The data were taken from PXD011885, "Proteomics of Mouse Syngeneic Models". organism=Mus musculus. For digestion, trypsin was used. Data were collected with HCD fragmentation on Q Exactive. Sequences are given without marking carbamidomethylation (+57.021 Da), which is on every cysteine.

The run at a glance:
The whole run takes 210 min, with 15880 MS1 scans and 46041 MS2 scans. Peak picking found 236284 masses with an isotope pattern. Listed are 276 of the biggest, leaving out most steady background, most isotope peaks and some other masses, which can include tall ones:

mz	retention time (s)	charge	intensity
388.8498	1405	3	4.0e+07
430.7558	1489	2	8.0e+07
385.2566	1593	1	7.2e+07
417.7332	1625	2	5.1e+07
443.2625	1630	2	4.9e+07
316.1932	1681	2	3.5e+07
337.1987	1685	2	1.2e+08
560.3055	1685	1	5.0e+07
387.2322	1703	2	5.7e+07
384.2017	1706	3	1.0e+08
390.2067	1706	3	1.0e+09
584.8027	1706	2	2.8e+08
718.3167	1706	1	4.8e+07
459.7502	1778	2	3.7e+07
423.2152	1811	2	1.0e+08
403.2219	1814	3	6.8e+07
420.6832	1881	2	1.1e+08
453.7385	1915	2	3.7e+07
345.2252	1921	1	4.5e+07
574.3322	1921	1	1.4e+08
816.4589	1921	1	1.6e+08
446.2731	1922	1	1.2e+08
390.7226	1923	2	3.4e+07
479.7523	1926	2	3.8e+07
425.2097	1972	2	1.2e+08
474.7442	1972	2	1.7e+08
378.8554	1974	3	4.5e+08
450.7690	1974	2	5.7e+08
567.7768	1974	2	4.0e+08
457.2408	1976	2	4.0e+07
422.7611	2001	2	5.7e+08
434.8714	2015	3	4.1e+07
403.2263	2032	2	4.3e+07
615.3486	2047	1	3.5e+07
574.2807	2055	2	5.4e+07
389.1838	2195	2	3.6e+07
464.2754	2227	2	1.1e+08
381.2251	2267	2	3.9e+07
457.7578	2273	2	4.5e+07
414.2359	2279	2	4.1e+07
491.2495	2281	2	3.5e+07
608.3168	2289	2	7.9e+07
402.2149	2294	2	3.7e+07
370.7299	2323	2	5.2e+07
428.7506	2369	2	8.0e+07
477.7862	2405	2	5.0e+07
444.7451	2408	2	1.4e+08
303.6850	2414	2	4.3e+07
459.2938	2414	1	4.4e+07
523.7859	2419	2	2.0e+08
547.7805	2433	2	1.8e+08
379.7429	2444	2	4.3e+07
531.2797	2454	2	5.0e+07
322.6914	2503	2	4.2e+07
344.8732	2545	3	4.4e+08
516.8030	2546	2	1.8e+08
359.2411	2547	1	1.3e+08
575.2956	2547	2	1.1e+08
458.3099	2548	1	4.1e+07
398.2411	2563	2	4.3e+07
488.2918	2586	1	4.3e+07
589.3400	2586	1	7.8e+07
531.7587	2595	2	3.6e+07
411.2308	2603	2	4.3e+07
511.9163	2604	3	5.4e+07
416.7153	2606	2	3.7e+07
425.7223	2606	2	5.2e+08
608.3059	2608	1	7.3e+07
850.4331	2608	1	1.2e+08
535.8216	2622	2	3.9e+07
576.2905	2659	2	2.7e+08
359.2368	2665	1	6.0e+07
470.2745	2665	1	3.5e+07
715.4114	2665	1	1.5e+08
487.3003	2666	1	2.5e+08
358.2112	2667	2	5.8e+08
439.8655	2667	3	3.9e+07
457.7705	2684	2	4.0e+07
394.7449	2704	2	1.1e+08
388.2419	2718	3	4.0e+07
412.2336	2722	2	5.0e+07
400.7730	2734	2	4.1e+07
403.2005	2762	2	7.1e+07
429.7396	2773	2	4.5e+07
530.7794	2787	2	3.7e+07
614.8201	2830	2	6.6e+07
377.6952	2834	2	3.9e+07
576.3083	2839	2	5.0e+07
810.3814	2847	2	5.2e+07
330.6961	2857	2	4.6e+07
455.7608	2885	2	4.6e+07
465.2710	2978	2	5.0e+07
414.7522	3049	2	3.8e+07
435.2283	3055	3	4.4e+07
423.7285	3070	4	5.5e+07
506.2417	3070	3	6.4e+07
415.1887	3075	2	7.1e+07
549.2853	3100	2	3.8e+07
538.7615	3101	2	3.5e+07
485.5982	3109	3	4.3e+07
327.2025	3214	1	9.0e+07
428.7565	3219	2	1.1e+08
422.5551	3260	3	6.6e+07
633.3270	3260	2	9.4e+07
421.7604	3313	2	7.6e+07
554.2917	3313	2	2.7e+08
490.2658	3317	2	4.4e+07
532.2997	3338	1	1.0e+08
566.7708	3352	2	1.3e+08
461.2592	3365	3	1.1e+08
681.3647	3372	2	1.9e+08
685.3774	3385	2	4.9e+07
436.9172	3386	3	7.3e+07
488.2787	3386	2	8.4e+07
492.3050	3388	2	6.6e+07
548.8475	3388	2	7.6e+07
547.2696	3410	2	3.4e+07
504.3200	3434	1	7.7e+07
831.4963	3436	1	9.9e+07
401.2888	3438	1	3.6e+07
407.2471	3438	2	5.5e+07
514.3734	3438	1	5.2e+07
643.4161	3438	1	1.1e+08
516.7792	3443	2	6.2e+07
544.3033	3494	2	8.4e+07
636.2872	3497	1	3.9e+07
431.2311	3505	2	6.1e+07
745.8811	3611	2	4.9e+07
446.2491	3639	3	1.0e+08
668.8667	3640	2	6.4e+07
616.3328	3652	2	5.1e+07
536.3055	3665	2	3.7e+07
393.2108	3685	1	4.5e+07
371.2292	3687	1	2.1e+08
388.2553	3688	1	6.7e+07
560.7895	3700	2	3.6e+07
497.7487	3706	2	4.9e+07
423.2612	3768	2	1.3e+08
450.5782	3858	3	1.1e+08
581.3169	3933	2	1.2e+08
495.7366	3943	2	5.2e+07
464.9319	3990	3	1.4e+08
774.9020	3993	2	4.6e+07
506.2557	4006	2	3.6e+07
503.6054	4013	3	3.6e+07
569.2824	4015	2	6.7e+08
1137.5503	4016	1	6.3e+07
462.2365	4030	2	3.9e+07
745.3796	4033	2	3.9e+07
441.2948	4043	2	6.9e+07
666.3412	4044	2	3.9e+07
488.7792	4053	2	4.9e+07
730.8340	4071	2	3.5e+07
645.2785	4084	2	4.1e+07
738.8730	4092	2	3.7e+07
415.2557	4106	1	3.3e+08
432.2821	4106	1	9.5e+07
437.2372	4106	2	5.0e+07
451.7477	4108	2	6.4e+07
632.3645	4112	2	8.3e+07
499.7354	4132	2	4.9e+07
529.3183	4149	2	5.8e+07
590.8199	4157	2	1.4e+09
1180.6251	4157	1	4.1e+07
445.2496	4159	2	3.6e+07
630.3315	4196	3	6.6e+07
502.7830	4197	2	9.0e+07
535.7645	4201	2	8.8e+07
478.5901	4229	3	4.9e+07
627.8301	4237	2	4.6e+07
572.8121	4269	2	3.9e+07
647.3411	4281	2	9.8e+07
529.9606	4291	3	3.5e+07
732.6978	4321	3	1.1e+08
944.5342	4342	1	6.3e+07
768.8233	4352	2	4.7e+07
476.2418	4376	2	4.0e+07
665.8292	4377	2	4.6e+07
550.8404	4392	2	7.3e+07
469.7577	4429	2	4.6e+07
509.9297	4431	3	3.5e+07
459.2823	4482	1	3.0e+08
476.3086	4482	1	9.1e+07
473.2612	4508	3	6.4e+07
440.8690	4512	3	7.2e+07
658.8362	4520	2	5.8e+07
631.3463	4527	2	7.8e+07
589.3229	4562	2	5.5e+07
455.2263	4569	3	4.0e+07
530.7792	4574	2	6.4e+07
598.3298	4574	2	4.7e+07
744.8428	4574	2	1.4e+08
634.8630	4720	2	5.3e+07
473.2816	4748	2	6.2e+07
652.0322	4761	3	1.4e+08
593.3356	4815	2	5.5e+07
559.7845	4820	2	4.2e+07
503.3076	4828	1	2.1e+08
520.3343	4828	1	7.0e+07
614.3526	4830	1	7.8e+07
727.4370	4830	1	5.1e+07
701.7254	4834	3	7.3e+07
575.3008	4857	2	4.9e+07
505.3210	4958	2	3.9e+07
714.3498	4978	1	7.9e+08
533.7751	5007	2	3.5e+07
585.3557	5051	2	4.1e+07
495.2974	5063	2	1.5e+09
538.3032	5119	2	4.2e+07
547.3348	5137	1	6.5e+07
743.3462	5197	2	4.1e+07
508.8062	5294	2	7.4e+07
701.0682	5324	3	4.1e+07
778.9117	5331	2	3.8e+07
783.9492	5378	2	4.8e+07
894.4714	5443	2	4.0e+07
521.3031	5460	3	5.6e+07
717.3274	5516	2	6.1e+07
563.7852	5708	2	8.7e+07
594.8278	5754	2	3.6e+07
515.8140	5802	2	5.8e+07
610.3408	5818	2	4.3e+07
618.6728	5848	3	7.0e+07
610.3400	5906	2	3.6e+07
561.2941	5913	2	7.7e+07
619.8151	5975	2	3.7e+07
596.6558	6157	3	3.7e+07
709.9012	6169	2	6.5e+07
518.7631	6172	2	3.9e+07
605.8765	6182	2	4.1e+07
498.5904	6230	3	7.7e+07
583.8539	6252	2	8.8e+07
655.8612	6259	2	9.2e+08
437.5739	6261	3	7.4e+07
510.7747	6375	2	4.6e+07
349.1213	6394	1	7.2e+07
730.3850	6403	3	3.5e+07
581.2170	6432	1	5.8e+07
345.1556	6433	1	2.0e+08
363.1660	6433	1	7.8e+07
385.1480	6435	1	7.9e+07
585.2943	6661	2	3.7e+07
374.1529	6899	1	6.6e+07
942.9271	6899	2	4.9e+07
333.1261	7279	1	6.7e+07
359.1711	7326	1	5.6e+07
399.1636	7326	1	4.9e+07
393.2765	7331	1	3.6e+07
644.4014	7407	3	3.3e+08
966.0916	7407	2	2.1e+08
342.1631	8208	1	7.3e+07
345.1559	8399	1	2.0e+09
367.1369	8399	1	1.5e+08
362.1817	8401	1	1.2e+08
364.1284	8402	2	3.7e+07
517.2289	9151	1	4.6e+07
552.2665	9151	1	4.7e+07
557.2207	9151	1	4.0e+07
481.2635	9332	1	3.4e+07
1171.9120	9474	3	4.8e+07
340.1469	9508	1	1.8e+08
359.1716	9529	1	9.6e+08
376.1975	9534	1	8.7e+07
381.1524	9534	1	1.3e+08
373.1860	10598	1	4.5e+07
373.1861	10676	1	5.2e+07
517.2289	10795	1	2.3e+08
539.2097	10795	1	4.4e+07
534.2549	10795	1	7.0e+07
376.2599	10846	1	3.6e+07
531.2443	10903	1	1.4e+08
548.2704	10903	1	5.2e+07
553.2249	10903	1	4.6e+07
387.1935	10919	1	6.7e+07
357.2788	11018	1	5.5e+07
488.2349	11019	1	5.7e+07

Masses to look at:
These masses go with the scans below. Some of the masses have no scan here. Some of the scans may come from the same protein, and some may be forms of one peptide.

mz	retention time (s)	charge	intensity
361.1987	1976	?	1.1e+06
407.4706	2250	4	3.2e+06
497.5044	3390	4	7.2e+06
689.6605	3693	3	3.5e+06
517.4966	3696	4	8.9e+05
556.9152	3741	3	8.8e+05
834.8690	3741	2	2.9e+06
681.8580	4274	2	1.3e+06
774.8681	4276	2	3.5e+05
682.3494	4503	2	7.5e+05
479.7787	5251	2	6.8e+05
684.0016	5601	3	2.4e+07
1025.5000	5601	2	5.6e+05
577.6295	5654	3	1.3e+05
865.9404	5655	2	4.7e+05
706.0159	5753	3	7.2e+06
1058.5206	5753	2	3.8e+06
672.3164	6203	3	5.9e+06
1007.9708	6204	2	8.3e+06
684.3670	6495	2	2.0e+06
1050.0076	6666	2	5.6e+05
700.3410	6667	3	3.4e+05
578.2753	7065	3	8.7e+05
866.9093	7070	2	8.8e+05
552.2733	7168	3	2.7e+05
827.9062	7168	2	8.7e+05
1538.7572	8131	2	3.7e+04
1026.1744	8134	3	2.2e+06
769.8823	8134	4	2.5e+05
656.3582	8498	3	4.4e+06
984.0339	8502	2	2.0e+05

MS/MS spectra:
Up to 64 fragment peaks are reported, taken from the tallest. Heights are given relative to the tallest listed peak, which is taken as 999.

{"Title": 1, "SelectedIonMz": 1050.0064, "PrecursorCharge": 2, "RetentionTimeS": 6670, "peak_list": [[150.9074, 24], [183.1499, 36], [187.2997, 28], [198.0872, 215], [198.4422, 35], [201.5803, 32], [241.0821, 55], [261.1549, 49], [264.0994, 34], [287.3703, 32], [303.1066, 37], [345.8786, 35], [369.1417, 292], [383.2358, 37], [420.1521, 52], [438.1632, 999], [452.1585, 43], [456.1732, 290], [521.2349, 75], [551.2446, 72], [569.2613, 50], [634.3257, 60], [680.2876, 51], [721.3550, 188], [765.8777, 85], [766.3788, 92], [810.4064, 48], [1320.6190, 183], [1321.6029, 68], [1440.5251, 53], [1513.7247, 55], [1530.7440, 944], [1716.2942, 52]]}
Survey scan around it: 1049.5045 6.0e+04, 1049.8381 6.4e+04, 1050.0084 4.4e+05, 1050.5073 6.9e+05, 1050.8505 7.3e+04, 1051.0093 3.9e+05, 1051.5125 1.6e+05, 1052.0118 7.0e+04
Matched peaks:
241.0821  b2
261.1549  y2
369.1417  b3
438.1632  b4-H2O
456.1732  b4
521.2349  y4
551.2446  b5-H2O
569.2613  b5
634.3257  y5
721.3550  y6
765.8777  y13^2+
766.3788  y13^2+ iso1
1320.6190  y11
1513.7247  y13-NH3
1530.7440  y13
Likeliest peptide: [Gln->pyro-Glu]-QEQSLPIDENQLSLEMNK, 99%
Source protein: Neprilysin (Mme, Q61391)

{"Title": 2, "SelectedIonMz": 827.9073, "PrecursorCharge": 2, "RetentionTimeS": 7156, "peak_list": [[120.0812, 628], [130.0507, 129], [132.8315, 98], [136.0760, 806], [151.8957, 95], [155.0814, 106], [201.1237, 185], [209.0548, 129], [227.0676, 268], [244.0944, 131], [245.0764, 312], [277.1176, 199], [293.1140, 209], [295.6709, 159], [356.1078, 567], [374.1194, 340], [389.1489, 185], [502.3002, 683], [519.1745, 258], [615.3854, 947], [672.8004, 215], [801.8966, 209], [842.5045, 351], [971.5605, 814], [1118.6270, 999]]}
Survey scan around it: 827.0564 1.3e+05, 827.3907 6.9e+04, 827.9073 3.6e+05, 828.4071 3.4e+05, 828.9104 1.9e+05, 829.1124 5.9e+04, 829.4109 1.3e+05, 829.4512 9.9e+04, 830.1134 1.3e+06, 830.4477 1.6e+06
Matched peaks:
120.0812  imm F
136.0760  imm Y
227.0676  b2-H2O
244.0944  int EN
245.0764  b2
277.1176  int FE
293.1140  int EY
356.1078  b3-H2O
374.1194  b3
502.3002  y4
519.1745  b4-H2O
615.3854  y5
842.5045  y7
971.5605  y8
1118.6270  y9
Likeliest peptide: EDEYFENIIQNLK, 99%
Source protein: Neprilysin (Mme, Q61391)

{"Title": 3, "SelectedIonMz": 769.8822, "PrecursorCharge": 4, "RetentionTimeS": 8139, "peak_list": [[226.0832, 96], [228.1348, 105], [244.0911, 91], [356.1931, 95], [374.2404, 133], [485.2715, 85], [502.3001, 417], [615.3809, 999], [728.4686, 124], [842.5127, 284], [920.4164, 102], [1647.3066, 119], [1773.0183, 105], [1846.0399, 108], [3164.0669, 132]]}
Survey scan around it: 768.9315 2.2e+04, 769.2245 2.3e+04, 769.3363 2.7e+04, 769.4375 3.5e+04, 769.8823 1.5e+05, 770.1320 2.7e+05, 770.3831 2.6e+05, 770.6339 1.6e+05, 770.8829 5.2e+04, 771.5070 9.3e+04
Relative to scan 2, the neutral mass is about 1421.70 Da heavier. Shared peaks include scan 2's y4, y5 and y7.
Matched peaks:
226.0832  int NE-H2O
228.1348  b2
244.0911  int NE
356.1931  int IQN
374.2404  y3
485.2715  y4-NH3
502.3001  y4
615.3809  y5
728.4686  y6
842.5127  y7
Likeliest peptide: LNNEYLELNYREDEYFENIIQNLK, 90%
Source protein: Neprilysin (Mme, Q61391)

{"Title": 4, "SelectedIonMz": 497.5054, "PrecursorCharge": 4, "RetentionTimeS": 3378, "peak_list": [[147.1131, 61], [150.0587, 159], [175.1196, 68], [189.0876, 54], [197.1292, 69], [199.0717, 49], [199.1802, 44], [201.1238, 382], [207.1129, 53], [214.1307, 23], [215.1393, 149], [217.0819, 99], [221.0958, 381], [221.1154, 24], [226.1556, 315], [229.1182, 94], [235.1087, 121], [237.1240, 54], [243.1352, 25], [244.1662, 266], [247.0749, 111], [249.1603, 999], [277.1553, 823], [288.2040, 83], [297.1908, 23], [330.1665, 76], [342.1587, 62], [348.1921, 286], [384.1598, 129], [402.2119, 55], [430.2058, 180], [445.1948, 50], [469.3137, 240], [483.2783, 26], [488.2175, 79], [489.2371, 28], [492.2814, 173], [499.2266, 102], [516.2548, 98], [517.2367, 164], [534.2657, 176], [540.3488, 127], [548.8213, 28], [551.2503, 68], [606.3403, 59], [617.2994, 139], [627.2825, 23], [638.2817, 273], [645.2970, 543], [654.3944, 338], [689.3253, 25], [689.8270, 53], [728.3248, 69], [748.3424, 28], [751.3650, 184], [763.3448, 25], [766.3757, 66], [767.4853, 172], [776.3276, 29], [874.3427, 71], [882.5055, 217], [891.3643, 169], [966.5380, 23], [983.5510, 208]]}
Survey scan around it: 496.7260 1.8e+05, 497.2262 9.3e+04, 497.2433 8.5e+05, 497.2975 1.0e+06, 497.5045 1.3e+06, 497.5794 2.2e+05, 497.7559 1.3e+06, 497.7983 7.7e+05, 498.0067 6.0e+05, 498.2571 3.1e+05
Matched peaks:
147.1131  y1
214.1307  b2
226.1556  y2-H2O
244.1662  y2
297.1908  int APK
330.1665  int DIT
402.2119  a4
430.2058  b4
445.1948  int DITD
469.3137  y4
483.2783  y9-H2O^2+
488.2175  int QMDI
492.2814  y9^2+
499.2266  b5-H2O
517.2367  b5
540.3488  y5
548.8213  y10^2+
606.3403  y11^2+
617.2994  a6
627.2825  b6-H2O
645.2970  b6
654.3944  y6
767.4853  y7
874.3427  b8-NH3
882.5055  y8
891.3643  b8
966.5380  y9-NH3
983.5510  y9
Likeliest peptide: GRSESQMDITDINAPKPK, 99%
Source protein: Neprilysin (Mme, Q61391)

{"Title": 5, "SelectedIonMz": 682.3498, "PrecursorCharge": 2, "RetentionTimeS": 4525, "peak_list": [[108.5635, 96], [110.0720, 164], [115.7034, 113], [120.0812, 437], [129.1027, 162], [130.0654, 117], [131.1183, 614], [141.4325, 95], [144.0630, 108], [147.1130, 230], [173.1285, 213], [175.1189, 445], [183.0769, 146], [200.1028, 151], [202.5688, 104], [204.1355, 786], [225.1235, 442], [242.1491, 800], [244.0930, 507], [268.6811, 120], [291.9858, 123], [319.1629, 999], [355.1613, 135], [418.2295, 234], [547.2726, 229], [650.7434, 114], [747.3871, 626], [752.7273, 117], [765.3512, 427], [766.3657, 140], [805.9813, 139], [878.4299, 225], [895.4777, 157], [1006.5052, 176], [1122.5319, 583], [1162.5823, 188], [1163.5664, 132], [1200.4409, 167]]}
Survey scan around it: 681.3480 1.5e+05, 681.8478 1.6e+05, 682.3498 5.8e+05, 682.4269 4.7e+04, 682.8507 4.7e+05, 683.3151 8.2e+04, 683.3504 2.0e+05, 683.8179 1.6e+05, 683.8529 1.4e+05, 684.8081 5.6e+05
Matched peaks:
120.0812  imm F
129.1027  y1-H2O
147.1130  y1
204.1355  y2
225.1235  b2-NH3
242.1491  b2
319.1629  y3
418.2295  y4
547.2726  y5
747.3871  y7
1122.5319  y10
Likeliest peptide: LQNNFSLEVN[Deamidated]GK, 99%
Source protein: Neprilysin (Mme, Q61391)

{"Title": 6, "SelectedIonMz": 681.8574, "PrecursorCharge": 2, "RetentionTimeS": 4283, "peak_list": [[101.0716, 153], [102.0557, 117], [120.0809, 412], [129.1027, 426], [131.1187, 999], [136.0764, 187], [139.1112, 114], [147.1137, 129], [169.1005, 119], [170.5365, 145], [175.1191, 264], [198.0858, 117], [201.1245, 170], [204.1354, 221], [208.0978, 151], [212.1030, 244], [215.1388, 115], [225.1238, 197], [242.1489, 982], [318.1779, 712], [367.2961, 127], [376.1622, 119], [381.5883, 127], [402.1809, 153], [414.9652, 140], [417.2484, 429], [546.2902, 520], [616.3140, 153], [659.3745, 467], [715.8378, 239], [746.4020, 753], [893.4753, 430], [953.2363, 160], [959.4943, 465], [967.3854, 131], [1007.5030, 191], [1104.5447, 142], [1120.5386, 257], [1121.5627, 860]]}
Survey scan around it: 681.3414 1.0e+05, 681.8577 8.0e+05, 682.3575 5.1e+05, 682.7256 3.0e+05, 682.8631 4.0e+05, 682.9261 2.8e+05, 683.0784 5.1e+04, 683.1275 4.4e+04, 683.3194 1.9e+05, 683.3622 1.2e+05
Against scan 5, the neutral mass is about 0.98 Da lighter. The peaks in common include scan 5's b2, y1 and y2. Shifted by that mass: scan 5's y3 to 318.1779, y4 to 417.2484, y5 to 546.2902, y7 to 746.4020, y10 to 1121.5627.
Matched peaks:
101.0716  imm Q
102.0557  imm E
120.0809  imm F
129.1027  y1-H2O
147.1137  y1
201.1245  int SL
204.1354  y2
225.1238  b2-NH3
242.1489  b2
318.1779  y3
376.1622  int NNF
417.2484  y4
546.2902  y5
616.3140  y11-H2O^2+
659.3745  y6
746.4020  y7
893.4753  y8
1007.5030  y9
1104.5447  y10-NH3
1121.5627  y10
Likeliest peptide: LQNNFSLEVNGK, 99%
Source protein: Neprilysin (Mme, Q61391)

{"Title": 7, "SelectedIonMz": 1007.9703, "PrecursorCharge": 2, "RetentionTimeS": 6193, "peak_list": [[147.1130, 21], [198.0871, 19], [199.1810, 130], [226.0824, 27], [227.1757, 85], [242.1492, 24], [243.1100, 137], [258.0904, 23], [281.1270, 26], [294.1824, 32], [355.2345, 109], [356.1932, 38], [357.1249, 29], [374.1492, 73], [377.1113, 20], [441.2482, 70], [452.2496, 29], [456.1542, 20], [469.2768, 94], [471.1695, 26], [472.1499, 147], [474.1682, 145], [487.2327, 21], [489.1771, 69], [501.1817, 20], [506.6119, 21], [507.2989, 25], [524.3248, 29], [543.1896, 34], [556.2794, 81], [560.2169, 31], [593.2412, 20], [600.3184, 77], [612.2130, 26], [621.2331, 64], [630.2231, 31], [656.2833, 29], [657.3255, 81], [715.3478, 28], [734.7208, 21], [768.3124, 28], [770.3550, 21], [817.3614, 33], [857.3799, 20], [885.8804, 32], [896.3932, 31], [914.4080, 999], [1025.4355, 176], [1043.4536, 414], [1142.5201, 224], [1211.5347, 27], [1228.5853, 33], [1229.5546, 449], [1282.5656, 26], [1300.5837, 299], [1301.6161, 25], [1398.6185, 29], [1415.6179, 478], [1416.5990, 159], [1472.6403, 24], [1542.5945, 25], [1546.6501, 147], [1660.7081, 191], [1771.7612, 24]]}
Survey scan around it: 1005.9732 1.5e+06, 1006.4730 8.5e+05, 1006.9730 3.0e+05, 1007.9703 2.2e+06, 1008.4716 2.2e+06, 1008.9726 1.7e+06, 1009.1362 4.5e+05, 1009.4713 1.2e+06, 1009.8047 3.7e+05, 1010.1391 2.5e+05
Matched peaks:
147.1130  y1
199.1810  a2
227.1757  b2
242.1492  int IQ
243.1100  int QN
258.0904  int PC
294.1824  y2
355.2345  b3
356.1932  int IQN
374.1492  int QNM
377.1113  int CTD
441.2482  y3
452.2496  b4-NH3
469.2768  b4
474.1682  int PCTD
487.2327  int IQNM
489.1771  int QNMD
556.2794  y4
600.3184  b5
621.2331  int PCTDF
657.3255  y5
715.3478  b6
817.3614  y6
885.8804  y15-H2O^2+
896.3932  y7-H2O
914.4080  y7
1025.4355  y8-H2O
1043.4536  y8
1142.5201  y9
1211.5347  y10-H2O
1229.5546  y10
1282.5656  y11-H2O
1300.5837  y11
1415.6179  y12
1546.6501  y13
1660.7081  y14
Likeliest peptide: LIQNMDASVEPCTDFFK, 99%
Source protein: Neprilysin (Mme, Q61391)

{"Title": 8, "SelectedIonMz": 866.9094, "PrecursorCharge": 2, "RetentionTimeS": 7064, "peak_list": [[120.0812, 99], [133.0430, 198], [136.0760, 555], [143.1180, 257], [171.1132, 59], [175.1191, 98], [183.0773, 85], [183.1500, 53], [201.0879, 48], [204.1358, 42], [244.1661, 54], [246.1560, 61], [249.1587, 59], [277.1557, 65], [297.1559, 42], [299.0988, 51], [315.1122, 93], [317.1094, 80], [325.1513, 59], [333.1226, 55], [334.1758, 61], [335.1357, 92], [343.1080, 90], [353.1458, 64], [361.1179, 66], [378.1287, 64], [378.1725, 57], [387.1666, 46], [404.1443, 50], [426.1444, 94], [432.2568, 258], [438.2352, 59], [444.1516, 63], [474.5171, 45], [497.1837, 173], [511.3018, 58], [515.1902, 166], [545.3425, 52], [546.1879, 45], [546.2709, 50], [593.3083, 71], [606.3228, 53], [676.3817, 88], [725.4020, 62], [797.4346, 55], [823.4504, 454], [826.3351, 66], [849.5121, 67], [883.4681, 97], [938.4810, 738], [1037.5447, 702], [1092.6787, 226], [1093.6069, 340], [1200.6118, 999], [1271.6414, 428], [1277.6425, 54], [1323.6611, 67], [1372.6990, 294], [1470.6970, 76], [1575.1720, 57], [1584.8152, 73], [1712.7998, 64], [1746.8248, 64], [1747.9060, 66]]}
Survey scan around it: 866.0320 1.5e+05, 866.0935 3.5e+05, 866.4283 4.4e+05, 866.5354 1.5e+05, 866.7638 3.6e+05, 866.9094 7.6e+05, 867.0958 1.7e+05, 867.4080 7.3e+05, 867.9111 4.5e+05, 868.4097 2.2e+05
Matched peaks:
120.0812  imm F
133.0430  imm C(cam)
136.0760  imm Y
143.1180  int VA-CO
171.1132  int VA
175.1191  y1
183.0773  b2-H2O
201.0879  b2
246.1560  y2
333.1226  a3
334.1758  int AYV
343.1080  b3-H2O
361.1179  b3
432.2568  y4
444.1516  b4-H2O
515.1902  b5-H2O
545.3425  y5
676.3817  y6
823.4504  y7
938.4810  y8
1037.5447  y9
1200.6118  y10
1271.6414  y11
1372.6990  y12
Likeliest peptide: EACTAYVDFMISVAR, 99%
Source protein: Neprilysin (Mme, Q61391)

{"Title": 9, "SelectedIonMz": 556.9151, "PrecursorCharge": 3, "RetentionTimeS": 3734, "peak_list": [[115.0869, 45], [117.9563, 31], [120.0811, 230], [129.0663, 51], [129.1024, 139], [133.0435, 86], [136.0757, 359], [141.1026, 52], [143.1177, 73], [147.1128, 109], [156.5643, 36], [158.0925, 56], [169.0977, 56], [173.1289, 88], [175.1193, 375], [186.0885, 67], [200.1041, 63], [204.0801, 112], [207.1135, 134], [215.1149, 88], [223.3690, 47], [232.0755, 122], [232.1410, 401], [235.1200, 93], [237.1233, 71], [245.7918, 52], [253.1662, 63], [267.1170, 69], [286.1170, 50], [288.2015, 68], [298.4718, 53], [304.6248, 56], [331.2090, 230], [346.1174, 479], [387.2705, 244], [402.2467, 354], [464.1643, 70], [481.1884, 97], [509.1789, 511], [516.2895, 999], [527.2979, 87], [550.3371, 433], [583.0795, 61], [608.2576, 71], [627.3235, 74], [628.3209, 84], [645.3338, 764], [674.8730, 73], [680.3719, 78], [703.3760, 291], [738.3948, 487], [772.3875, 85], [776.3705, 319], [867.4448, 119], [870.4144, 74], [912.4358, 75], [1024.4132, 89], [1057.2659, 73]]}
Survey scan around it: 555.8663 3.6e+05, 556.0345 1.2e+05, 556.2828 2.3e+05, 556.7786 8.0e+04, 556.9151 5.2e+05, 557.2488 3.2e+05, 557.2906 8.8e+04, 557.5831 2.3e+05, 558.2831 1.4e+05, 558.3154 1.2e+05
Matched peaks:
133.0435  a1
136.0757  imm Y
158.0925  y1-NH3
175.1193  y1
186.0885  int AN
204.0801  a2
215.1149  y2-NH3
232.0755  b2
232.1410  y2
286.1170  int NGN
331.2090  y3
346.1174  b3
402.2467  y4
481.1884  a4
509.1789  b4
516.2895  y5
608.2576  b5
627.3235  y6-H2O
645.3338  y6
776.3705  y7
Likeliest peptide: CANYVNGNMENAVGR, 99%
Source protein: Neprilysin (Mme, Q61391)

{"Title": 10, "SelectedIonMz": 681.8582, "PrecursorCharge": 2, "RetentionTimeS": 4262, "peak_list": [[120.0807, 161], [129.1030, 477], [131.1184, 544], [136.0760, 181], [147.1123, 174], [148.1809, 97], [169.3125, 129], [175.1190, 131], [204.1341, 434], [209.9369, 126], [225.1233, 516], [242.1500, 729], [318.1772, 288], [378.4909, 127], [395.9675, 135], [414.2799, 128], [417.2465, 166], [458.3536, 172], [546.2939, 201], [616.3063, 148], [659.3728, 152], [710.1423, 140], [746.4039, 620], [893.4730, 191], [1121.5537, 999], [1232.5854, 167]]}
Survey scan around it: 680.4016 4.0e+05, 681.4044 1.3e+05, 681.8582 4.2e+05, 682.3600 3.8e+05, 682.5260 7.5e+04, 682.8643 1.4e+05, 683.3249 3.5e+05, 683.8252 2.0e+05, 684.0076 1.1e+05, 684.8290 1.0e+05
The same precursor as scan 6 and at about the same time. Shared peaks include scan 6's y2, y3, y4, y5, y6, y7, y8 and y10.
Matched peaks:
120.0807  imm F
129.1030  y1-H2O
147.1123  y1
204.1341  y2
225.1233  b2-NH3
242.1500  b2
318.1772  y3
417.2465  y4
546.2939  y5
616.3063  y11-H2O^2+
659.3728  y6
746.4039  y7
893.4730  y8
1121.5537  y10
1232.5854  y11-NH3
Likeliest peptide: LQNNFSLEVNGK, 99%
Source protein: Neprilysin (Mme, Q61391)

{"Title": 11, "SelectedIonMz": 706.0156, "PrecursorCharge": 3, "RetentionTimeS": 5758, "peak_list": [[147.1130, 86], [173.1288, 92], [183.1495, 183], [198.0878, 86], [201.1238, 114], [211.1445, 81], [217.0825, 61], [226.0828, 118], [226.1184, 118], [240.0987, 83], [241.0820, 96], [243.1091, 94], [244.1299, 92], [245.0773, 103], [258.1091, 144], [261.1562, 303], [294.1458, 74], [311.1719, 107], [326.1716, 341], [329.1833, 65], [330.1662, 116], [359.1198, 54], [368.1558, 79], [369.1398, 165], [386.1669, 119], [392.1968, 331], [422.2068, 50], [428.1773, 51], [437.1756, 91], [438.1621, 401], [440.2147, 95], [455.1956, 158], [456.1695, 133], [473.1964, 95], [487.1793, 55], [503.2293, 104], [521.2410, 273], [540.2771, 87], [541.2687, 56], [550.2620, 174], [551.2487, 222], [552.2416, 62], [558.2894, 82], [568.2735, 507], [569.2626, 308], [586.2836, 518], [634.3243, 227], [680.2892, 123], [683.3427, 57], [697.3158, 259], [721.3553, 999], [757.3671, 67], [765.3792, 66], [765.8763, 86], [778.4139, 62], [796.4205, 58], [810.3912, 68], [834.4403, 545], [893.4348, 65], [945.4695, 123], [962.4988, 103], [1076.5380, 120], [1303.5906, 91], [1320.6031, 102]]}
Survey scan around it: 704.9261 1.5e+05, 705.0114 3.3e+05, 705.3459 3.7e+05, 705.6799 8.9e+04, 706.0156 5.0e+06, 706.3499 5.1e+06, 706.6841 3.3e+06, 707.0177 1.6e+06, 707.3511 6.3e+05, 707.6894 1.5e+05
Relative to scan 1, this peptide measures about 17.03 Da heavier. The peaks in common include that scan's y2, y4, y5, y6, y11 and y13^2+. Moved by the same mass: scan 1's b2 to 258.1091, b3 to 386.1669, b4 to 473.1964, b5 to 586.2836.
Matched peaks:
147.1130  y1
173.1288  int SL-CO
183.1495  int LP-CO
201.1238  int SL
211.1445  int LP
217.0825  int DE-CO
240.0987  b2-H2O
241.0820  b2-NH3
243.1091  int NQ
244.1299  y2-NH3
245.0773  int DE
258.1091  b2
261.1562  y2
311.1719  int QSL-H2O
326.1716  int PID
329.1833  int QSL
330.1662  int SLE
359.1198  int DEN
368.1558  b3-H2O
369.1398  b3-NH3
386.1669  b3
392.1968  y3
456.1695  b4-NH3
473.1964  b4
487.1793  int DENQ
503.2293  y4-H2O
521.2410  y4
558.2894  a5
568.2735  b5-H2O
569.2626  b5-NH3
586.2836  b5
634.3243  y5
683.3427  b6
697.3158  int PIDENQ
721.3553  y6
757.3671  y13-NH3^2+
765.8763  y13^2+
778.4139  b7-H2O
796.4205  b7
834.4403  y7
893.4348  b8-H2O
945.4695  y8-NH3
962.4988  y8
1076.5380  y9
1303.5906  y11-NH3
1320.6031  y11
Likeliest peptide: QEQSLPIDENQLSLEMNK, 99%
Source protein: Neprilysin (Mme, Q61391)

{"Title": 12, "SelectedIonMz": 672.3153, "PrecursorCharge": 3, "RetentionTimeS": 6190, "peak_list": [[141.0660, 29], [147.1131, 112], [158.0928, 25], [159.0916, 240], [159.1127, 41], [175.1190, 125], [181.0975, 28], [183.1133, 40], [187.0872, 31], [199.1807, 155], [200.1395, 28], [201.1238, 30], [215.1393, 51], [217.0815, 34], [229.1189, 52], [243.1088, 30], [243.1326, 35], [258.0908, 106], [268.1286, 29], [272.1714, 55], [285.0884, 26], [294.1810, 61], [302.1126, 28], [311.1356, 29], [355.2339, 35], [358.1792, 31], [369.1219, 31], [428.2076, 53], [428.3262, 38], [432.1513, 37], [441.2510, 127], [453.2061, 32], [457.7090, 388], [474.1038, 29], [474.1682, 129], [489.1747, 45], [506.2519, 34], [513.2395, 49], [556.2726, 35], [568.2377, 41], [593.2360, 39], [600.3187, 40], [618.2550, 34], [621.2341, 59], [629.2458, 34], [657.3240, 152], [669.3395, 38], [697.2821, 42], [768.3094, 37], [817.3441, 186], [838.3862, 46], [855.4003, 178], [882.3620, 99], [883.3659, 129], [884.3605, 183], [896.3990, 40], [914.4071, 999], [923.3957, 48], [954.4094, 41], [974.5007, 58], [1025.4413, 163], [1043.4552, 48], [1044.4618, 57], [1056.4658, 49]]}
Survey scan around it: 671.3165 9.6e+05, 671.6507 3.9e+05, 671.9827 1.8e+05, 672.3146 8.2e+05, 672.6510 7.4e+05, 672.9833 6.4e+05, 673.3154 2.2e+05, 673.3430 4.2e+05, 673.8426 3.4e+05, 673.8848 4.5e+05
The same neutral mass as scan 7, in a different charge state and at about the same time. Shared peaks include scan 7's y1, y2, y3, y4, y5, y6, y7 and y8.
Matched peaks:
147.1131  y1
199.1807  a2
201.1238  int VE-CO
217.0815  int TD
229.1189  int VE
243.1088  int QN
258.0908  int PC
294.1810  y2
355.2339  b3
432.1513  int NMDA
441.2510  y3
457.7090  y7^2+
474.1682  int PCTD
489.1747  int QNMD
556.2726  y4
600.3187  b5
621.2341  int PCTDF
657.3240  y5
817.3441  y6
855.4003  b8-H2O
896.3990  y7-H2O
914.4071  y7
1025.4413  y8-H2O
1043.4552  y8
1044.4618  y8 iso1
Likeliest peptide: LIQNMDASVEPCTDFFK, 99%
Source protein: Neprilysin (Mme, Q61391)

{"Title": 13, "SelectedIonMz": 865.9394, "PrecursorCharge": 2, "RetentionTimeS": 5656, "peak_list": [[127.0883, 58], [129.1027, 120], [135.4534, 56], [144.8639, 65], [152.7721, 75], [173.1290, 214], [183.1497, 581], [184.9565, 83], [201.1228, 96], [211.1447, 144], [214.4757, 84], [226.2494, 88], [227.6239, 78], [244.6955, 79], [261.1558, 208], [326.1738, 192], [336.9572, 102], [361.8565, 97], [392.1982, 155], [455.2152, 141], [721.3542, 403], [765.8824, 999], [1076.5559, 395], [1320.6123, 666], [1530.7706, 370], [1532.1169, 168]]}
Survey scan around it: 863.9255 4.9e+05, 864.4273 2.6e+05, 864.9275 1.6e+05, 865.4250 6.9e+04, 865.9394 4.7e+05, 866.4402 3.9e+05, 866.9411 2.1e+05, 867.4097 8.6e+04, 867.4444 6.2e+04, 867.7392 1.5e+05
Against scan 11, the neutral mass is about 385.16 Da lighter. The peaks in common include scan 11's y2, y3, y6, y9, y11 and y13^2+. Shifted by that mass: that scan's b5 to 201.1228 (b2 here).
Matched peaks:
129.1027  y1-H2O
173.1290  a2
183.1497  int LP-CO
201.1228  b2
211.1447  int LP
261.1558  y2
326.1738  int PID
392.1982  y3
455.2152  int PIDE
721.3542  y6
765.8824  y13^2+
1076.5559  y9
1320.6123  y11
1530.7706  y13
Likeliest peptide: SLPIDENQLSLEMNK, 90%
Source protein: Neprilysin (Mme, Q61391)

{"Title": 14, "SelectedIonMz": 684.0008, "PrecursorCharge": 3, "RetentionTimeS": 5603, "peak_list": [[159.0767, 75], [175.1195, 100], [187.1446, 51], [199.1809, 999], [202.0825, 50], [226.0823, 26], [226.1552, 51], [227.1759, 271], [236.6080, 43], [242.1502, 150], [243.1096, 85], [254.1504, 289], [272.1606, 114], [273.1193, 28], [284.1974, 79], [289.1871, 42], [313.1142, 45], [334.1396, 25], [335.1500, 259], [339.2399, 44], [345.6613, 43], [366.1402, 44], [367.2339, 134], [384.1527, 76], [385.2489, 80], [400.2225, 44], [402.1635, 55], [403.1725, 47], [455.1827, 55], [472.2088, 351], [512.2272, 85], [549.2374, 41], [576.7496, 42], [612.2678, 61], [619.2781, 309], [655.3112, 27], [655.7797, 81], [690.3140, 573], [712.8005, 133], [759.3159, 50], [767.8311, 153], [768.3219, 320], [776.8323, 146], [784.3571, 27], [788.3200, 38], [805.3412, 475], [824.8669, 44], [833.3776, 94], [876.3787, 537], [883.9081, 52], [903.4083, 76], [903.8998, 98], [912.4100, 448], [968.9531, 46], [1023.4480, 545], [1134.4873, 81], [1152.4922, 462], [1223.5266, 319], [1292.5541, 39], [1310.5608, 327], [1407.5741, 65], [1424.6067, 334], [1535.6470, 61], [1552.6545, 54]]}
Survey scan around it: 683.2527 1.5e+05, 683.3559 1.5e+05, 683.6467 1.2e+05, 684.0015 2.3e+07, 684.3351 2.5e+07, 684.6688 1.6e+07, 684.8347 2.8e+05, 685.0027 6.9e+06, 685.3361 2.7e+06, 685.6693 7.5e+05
Matched peaks:
159.0767  int GT
175.1195  y1
199.1809  a2
202.0825  int NS
227.1759  b2
236.6080  y3^2+
242.1502  int LQ
243.1096  int QN
254.1504  int IGT-H2O
272.1606  int IGT
273.1193  int NSA
284.1974  b3
334.1396  int FAD
335.1500  y2
345.6613  y5^2+
367.2339  b4-H2O
385.2489  b4
400.2225  int GTLQ
402.1635  int NSAE
403.1725  y6^2+
455.1827  y3-NH3
472.2088  y3
512.2272  y8^2+
576.7496  y9^2+
612.2678  y10^2+
619.2781  y4
655.7797  y11^2+
690.3140  y5
712.8005  y12^2+
767.8311  y13-H2O^2+
768.3219  y13-NH3^2+
776.8323  y13^2+
788.3200  y6-NH3
805.3412  y6
824.8669  y14-NH3^2+
833.3776  y14^2+
876.3787  y7
883.9081  y15^2+
903.4083  y16-H2O^2+
903.8998  y16-NH3^2+
912.4100  y16^2+
968.9531  y17^2+
1023.4480  y8
1134.4873  y9-H2O
1152.4922  y9
1223.5266  y10
1292.5541  y11-H2O
1310.5608  y11
1407.5741  y12-NH3
1424.6067  y12
1535.6470  y13-NH3
1552.6545  y13
Likeliest peptide: IIGTLQNSAEFADAFHCR, 99%
Source protein: Neprilysin (Mme, Q61391)

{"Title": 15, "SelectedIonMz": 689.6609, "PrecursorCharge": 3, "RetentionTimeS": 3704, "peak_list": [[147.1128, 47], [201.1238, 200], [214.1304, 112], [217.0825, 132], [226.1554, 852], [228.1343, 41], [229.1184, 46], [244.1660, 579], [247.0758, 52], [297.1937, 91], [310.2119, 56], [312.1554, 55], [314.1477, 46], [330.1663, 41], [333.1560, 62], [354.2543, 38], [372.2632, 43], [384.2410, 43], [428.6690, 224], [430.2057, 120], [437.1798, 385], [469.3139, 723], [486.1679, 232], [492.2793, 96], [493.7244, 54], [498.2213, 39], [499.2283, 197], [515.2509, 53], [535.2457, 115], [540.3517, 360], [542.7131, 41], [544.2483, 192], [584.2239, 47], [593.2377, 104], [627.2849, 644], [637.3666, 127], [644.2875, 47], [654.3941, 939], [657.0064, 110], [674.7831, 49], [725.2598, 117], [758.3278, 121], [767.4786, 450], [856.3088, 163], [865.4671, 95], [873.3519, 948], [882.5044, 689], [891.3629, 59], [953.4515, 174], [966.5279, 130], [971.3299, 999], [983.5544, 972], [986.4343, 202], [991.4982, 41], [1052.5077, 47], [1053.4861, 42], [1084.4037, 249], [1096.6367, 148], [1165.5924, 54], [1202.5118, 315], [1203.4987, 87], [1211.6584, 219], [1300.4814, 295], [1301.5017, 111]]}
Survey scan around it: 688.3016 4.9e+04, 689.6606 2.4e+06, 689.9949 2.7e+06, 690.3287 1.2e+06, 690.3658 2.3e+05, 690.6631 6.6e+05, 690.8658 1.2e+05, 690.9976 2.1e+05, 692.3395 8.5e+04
Compared with scan 4, the neutral mass is about 79.97 Da heavier. Recurring here: that scan's y2, y4, y5, y6, y7, y8, y9 and y9^2+. Shifted by that mass: that scan's b6 to 725.2598, b8 to 971.3299.
Matched peaks:
147.1128  y1
201.1238  int DI-CO
214.1304  b2
217.0825  int SE
226.1554  y2-H2O
228.1343  int IN
229.1184  int DI
244.1660  y2
247.0758  int MD
297.1937  int APK
312.1554  int DIT-H2O
314.1477  b6-H3PO4^2+
330.1663  int DIT
372.2632  y3
384.2410  y7^2+
430.2057  b4
437.1798  b8-H3PO4^2+
469.3139  y4
486.1679  b8^2+
492.2793  y9^2+
493.7244  b9-H3PO4^2+
499.2283  b5-H3PO4
540.3517  y5
542.7131  b9^2+
544.2483  b10-H3PO4^2+
584.2239  b10-H2O^2+
593.2377  b10^2+
627.2849  b6-H3PO4
637.3666  y6-NH3
654.3941  y6
657.0064  precursor-H3PO4^3+
725.2598  b6
758.3278  b7-H3PO4
767.4786  y7
856.3088  b7
873.3519  b8-H3PO4
882.5044  y8
966.5279  y9-NH3
971.3299  b8
983.5544  y9
986.4343  b9-H3PO4
1084.4037  b9
1096.6367  y10
1202.5118  b11-H3PO4
1211.6584  y11
1300.4814  b11
Likeliest peptide: GRSES[Phospho]QMDITDINAPKPK, 95%; else GRS[Phospho]ESQMDITDINAPKPK, 5%
Same sequence; the site is what is uncertain.
Source protein: Neprilysin (Mme, Q61391)

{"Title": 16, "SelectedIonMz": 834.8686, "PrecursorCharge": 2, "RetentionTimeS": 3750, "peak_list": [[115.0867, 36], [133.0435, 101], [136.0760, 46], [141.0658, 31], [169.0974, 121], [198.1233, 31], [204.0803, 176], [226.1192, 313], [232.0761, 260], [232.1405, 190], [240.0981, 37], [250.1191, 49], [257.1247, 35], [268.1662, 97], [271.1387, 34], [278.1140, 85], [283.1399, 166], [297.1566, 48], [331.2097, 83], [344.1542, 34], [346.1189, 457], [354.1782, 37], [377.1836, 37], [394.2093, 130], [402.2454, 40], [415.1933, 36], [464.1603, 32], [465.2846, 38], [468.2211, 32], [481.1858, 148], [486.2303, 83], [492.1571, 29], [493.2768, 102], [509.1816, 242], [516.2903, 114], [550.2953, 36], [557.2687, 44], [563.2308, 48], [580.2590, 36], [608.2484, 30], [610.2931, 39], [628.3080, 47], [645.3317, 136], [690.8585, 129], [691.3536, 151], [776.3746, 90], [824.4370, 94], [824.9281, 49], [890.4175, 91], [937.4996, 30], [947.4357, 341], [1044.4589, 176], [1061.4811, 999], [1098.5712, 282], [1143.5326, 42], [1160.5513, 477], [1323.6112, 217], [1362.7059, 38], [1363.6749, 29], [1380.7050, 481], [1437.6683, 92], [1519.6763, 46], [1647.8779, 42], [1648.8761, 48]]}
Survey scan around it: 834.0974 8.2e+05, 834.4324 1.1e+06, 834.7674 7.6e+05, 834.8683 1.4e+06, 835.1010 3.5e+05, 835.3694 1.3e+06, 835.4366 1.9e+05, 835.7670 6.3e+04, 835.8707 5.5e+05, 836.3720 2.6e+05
The same neutral mass as scan 9, at another charge and at about the same time. Recurring here: that scan's b4, b5, y2, y3, y4, y5, y6 and y7.
Matched peaks:
133.0435  a1
136.0760  imm Y
204.0803  a2
232.0761  b2
232.1405  y2
250.1191  int NY-CO
271.1387  int VNG
278.1140  int NY
331.2097  y3
346.1189  b3
377.1836  int NYV
402.2454  y4
481.1858  a4
492.1571  b4-NH3
509.1816  b4
516.2903  y5
580.2590  a5
608.2484  b5
628.3080  y6-NH3
645.3317  y6
776.3746  y7
890.4175  y8
947.4357  y9
1044.4589  y10-NH3
1061.4811  y10
1143.5326  y11-NH3
1160.5513  y11
1323.6112  y12
1437.6683  y13
Likeliest peptide: CANYVNGNMENAVGR, 99%
Source protein: Neprilysin (Mme, Q61391)

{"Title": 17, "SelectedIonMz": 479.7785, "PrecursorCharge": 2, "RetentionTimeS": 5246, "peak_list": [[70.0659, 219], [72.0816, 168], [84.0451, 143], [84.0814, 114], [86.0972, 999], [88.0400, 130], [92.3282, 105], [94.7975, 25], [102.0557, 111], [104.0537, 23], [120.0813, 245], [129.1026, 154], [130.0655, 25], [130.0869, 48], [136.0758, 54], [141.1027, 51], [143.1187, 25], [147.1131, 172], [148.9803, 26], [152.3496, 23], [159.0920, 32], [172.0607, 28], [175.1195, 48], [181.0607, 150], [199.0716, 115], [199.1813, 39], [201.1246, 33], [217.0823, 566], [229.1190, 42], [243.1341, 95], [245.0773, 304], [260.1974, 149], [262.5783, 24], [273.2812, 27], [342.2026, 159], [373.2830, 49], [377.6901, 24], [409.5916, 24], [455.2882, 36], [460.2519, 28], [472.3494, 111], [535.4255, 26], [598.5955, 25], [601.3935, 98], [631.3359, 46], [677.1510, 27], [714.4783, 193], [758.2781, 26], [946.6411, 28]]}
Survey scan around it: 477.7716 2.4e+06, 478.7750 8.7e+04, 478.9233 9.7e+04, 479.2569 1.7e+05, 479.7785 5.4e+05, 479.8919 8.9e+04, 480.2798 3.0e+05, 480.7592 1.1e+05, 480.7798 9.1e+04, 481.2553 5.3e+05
Matched peaks:
72.0816  imm V
84.0451  imm E-H2O
84.0814  imm K-NH3
86.0972  imm L/I
88.0400  a1
102.0557  imm E
129.1026  y1-H2O
130.0869  y1-NH3
147.1131  y1
201.1246  int EV-CO
217.0823  a2
229.1190  int EV
243.1341  int EL
245.0773  b2
260.1974  y2
342.2026  int LEV
373.2830  y3
455.2882  int LEVI
472.3494  y4
601.3935  y5
714.4783  y6
Likeliest peptide: DELEVILK, 99%
Source protein: Neprilysin (Mme, Q61391) (or a close relative)

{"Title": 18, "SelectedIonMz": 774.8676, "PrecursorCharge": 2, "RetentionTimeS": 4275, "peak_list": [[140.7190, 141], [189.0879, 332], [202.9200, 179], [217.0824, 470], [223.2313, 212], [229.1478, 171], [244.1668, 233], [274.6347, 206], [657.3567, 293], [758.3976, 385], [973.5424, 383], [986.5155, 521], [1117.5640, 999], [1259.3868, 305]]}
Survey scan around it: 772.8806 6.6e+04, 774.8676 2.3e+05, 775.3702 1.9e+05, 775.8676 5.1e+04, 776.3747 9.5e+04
Matched peaks:
189.0879  a2
217.0824  b2
244.1668  y2
657.3567  y6
758.3976  y7
986.5155  y9
1117.5640  y10
Likeliest peptide: SESQMDITDINAPK, 90%
Source protein: Neprilysin (Mme, Q61391)

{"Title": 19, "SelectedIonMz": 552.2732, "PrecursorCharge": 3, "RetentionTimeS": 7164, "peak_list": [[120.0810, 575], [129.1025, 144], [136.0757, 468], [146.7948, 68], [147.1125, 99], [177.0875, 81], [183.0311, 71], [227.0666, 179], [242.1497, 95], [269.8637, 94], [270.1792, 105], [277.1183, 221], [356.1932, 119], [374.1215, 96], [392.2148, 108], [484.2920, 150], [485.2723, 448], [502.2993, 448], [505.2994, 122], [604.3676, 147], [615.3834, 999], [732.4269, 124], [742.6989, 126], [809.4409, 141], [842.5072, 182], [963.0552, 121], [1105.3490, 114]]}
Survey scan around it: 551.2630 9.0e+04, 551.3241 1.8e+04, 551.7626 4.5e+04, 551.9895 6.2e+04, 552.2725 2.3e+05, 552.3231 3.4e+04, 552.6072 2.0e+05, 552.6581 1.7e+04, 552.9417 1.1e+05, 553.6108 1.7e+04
Same neutral mass as scan 2, in a different charge state and at about the same time. The peaks in common include scan 2's b3, y4, y5 and y7.
Matched peaks:
120.0810  imm F
129.1025  y1-H2O
136.0757  imm Y
147.1125  y1
227.0666  b2-H2O
242.1497  int IQ
277.1183  int FE
356.1932  int IQN
374.1215  b3
484.2920  y4-H2O
485.2723  y4-NH3
502.2993  y4
615.3834  y5
842.5072  y7
Likeliest peptide: EDEYFENIIQNLK, 90%
Source protein: Neprilysin (Mme, Q61391)

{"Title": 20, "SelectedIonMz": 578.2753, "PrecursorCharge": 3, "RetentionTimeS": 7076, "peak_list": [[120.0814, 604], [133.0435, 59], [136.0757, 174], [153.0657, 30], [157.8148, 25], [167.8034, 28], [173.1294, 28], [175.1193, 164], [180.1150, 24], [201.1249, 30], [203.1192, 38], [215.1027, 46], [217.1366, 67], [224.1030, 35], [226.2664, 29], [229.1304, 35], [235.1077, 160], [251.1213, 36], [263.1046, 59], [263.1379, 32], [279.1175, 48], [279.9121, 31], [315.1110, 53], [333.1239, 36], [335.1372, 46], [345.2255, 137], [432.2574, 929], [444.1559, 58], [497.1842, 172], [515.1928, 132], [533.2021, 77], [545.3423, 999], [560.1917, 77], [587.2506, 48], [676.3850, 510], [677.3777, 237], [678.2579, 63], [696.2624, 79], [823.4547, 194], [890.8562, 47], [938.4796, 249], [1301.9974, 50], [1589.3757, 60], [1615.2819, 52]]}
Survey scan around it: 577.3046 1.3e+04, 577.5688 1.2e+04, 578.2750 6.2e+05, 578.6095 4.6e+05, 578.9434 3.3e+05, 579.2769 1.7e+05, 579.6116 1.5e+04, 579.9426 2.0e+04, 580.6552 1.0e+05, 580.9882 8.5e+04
Same neutral mass as scan 8, in a different charge state and at about the same time. Recurring here: that scan's y1, y4, y5, y6, y7 and y8.
Matched peaks:
120.0814  imm F
133.0435  imm C(cam)
136.0757  imm Y
173.1294  int IS-CO
175.1193  y1
201.1249  int IS
215.1027  int VD
229.1304  y2-NH3
235.1077  int AY
251.1213  int FM-CO
263.1046  int DF
263.1379  int YV
279.1175  int FM
333.1239  a3
345.2255  y3
432.2574  y4
444.1559  b4-H2O
515.1928  b5-H2O
533.2021  b5
545.3423  y5
676.3850  y6
678.2579  b6-H2O
696.2624  b6
823.4547  y7
938.4796  y8
Likeliest peptide: EACTAYVDFMISVAR, 99%
Source protein: Neprilysin (Mme, Q61391)

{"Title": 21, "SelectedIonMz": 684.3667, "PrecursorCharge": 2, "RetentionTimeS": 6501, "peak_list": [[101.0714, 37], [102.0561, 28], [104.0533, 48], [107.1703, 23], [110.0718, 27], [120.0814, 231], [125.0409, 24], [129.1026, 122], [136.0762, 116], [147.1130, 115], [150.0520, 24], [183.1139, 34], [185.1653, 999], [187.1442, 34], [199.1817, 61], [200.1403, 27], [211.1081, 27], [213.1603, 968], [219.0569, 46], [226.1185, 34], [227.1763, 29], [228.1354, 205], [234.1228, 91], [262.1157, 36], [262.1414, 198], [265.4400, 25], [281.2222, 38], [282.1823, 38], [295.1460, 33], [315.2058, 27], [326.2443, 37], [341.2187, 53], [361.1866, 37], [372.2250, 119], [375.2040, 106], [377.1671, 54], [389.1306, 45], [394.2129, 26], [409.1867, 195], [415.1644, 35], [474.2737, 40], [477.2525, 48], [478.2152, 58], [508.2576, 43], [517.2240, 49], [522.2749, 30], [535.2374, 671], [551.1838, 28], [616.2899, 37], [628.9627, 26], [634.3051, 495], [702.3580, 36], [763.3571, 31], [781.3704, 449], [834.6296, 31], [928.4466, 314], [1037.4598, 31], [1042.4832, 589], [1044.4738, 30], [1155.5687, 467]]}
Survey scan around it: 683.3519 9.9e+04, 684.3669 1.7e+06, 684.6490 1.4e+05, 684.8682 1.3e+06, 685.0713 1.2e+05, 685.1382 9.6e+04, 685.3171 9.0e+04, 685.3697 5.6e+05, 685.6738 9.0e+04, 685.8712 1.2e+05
Matched peaks:
120.0814  imm F
129.1026  y1-H2O
147.1130  y1
185.1653  a2
199.1817  int LI-CO
200.1403  int IN-CO
213.1603  b2
227.1763  int LI
228.1354  int IN
262.1414  y2
295.1460  int FF
326.2443  b3
341.2187  int LIN
375.2040  int INF
377.1671  y3
389.1306  int GTDD
394.2129  int FFV
409.1867  int NFF
478.2152  y4
508.2576  int NFFV
517.2240  y5-H2O
522.2749  int INFF
535.2374  y5
616.2899  y6-H2O
634.3051  y6
763.3571  y7-H2O
781.3704  y7
928.4466  y8
1042.4832  y9
1155.5687  y10
Likeliest peptide: VLINFFVGTDDK, 99%
Source protein: Neprilysin (Mme, Q61391)

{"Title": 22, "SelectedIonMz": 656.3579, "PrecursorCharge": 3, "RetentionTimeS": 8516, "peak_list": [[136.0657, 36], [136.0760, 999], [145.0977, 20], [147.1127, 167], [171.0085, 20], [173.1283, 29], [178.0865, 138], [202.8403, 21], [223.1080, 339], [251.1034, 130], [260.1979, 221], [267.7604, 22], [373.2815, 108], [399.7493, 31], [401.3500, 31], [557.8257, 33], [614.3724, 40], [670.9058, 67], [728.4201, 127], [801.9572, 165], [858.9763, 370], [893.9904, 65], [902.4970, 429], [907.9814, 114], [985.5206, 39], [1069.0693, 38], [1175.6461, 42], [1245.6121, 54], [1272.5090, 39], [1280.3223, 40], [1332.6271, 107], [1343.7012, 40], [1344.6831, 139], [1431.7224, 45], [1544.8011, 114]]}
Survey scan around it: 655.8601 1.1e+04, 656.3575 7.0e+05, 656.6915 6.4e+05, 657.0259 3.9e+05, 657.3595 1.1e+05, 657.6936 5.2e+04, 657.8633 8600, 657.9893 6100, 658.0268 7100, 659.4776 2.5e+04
Relative to scan 17, this peptide measures about 1008.51 Da heavier. Shared peaks include scan 17's y1, y2 and y3.
Matched peaks:
136.0760  imm Y
147.1127  y1
223.1080  a2
251.1034  b2
260.1979  y2
373.2815  y3
557.8257  y9^2+
614.3724  y10^2+
670.9058  y11^2+
728.4201  y12^2+
801.9572  y13^2+
858.9763  y14^2+
893.9904  y15-NH3^2+
902.4970  y15^2+
Likeliest peptide: YSNFDILRDELEVILK, 99%
Source protein: Neprilysin (Mme, Q61391)

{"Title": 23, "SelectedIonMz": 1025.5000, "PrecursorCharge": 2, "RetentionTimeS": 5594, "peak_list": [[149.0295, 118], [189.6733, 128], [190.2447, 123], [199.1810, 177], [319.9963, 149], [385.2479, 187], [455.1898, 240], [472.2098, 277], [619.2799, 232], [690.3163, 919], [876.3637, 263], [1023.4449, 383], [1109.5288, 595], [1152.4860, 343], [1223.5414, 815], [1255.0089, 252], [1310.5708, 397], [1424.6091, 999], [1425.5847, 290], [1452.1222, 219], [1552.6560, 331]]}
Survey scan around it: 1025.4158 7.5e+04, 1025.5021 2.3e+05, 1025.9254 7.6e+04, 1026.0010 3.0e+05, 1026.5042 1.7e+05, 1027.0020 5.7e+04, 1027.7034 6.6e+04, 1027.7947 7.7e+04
The same neutral mass as scan 14, in a different charge state and at about the same time. Recurring here: that scan's y5, y7, y8, y9, y10, y11, y12 and y13.
Matched peaks:
199.1810  a2
385.2479  b4
455.1898  y3-NH3
472.2098  y3
619.2799  y4
690.3163  y5
876.3637  y7
1023.4449  y8
1152.4860  y9
1223.5414  y10
1310.5708  y11
1424.6091  y12
1552.6560  y13
Likeliest peptide: IIGTLQNSAEFADAFHCR, 99%
Source protein: Neprilysin (Mme, Q61391)

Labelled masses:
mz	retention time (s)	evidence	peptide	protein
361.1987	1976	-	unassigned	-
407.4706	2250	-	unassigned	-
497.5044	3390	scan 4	GRSESQMDITDINAPKPK	Mme
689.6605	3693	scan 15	GRSES[Phospho]QMDITDINAPKPK (site uncertain)	Mme
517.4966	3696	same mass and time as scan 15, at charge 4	GRSES[Phospho]QMDITDINAPKPK (site uncertain)	Mme
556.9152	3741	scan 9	CANYVNGNMENAVGR	Mme
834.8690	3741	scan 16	CANYVNGNMENAVGR	Mme
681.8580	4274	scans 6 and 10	LQNNFSLEVNGK	Mme
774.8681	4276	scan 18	SESQMDITDINAPK	Mme
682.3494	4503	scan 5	LQNNFSLEVN[Deamidated]GK	Mme
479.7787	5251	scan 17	DELEVILK	Mme (or a close relative)
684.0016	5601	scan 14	IIGTLQNSAEFADAFHCR	Mme
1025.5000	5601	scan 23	IIGTLQNSAEFADAFHCR	Mme
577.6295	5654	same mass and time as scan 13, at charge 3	SLPIDENQLSLEMNK	Mme
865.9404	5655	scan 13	SLPIDENQLSLEMNK	Mme
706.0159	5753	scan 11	QEQSLPIDENQLSLEMNK	Mme
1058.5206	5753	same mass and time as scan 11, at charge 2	QEQSLPIDENQLSLEMNK	Mme
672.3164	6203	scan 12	LIQNMDASVEPCTDFFK	Mme
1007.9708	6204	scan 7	LIQNMDASVEPCTDFFK	Mme
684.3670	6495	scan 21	VLINFFVGTDDK	Mme
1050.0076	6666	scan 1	[Gln->pyro-Glu]-QEQSLPIDENQLSLEMNK	Mme
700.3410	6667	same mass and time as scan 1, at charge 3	[Gln->pyro-Glu]-QEQSLPIDENQLSLEMNK	Mme
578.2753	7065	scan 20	EACTAYVDFMISVAR	Mme
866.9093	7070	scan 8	EACTAYVDFMISVAR	Mme
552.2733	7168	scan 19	EDEYFENIIQNLK	Mme
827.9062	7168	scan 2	EDEYFENIIQNLK	Mme
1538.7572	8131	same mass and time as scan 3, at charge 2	LNNEYLELNYREDEYFENIIQNLK	Mme
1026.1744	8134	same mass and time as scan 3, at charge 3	LNNEYLELNYREDEYFENIIQNLK	Mme
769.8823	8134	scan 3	LNNEYLELNYREDEYFENIIQNLK	Mme
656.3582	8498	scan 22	YSNFDILRDELEVILK	Mme
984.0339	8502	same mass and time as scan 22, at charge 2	YSNFDILRDELEVILK	Mme

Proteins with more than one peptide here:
- Scans 1, 2, 3, 4, 5, 6, 7, 8, 9, 10, 11, 12, 13, 14, 15, 16, 17, 18, 19, 20, 21, 22 and 23: 14 peptides of Neprilysin (Mme, Q61391). These scans cover residues 2-19, 69-85, 104-119, 199-210, 240-254, 258-275, 308-319, 411-425, 493-516 and 719-736 of its 750 residues. 1 of the peptides could also come from a close relative.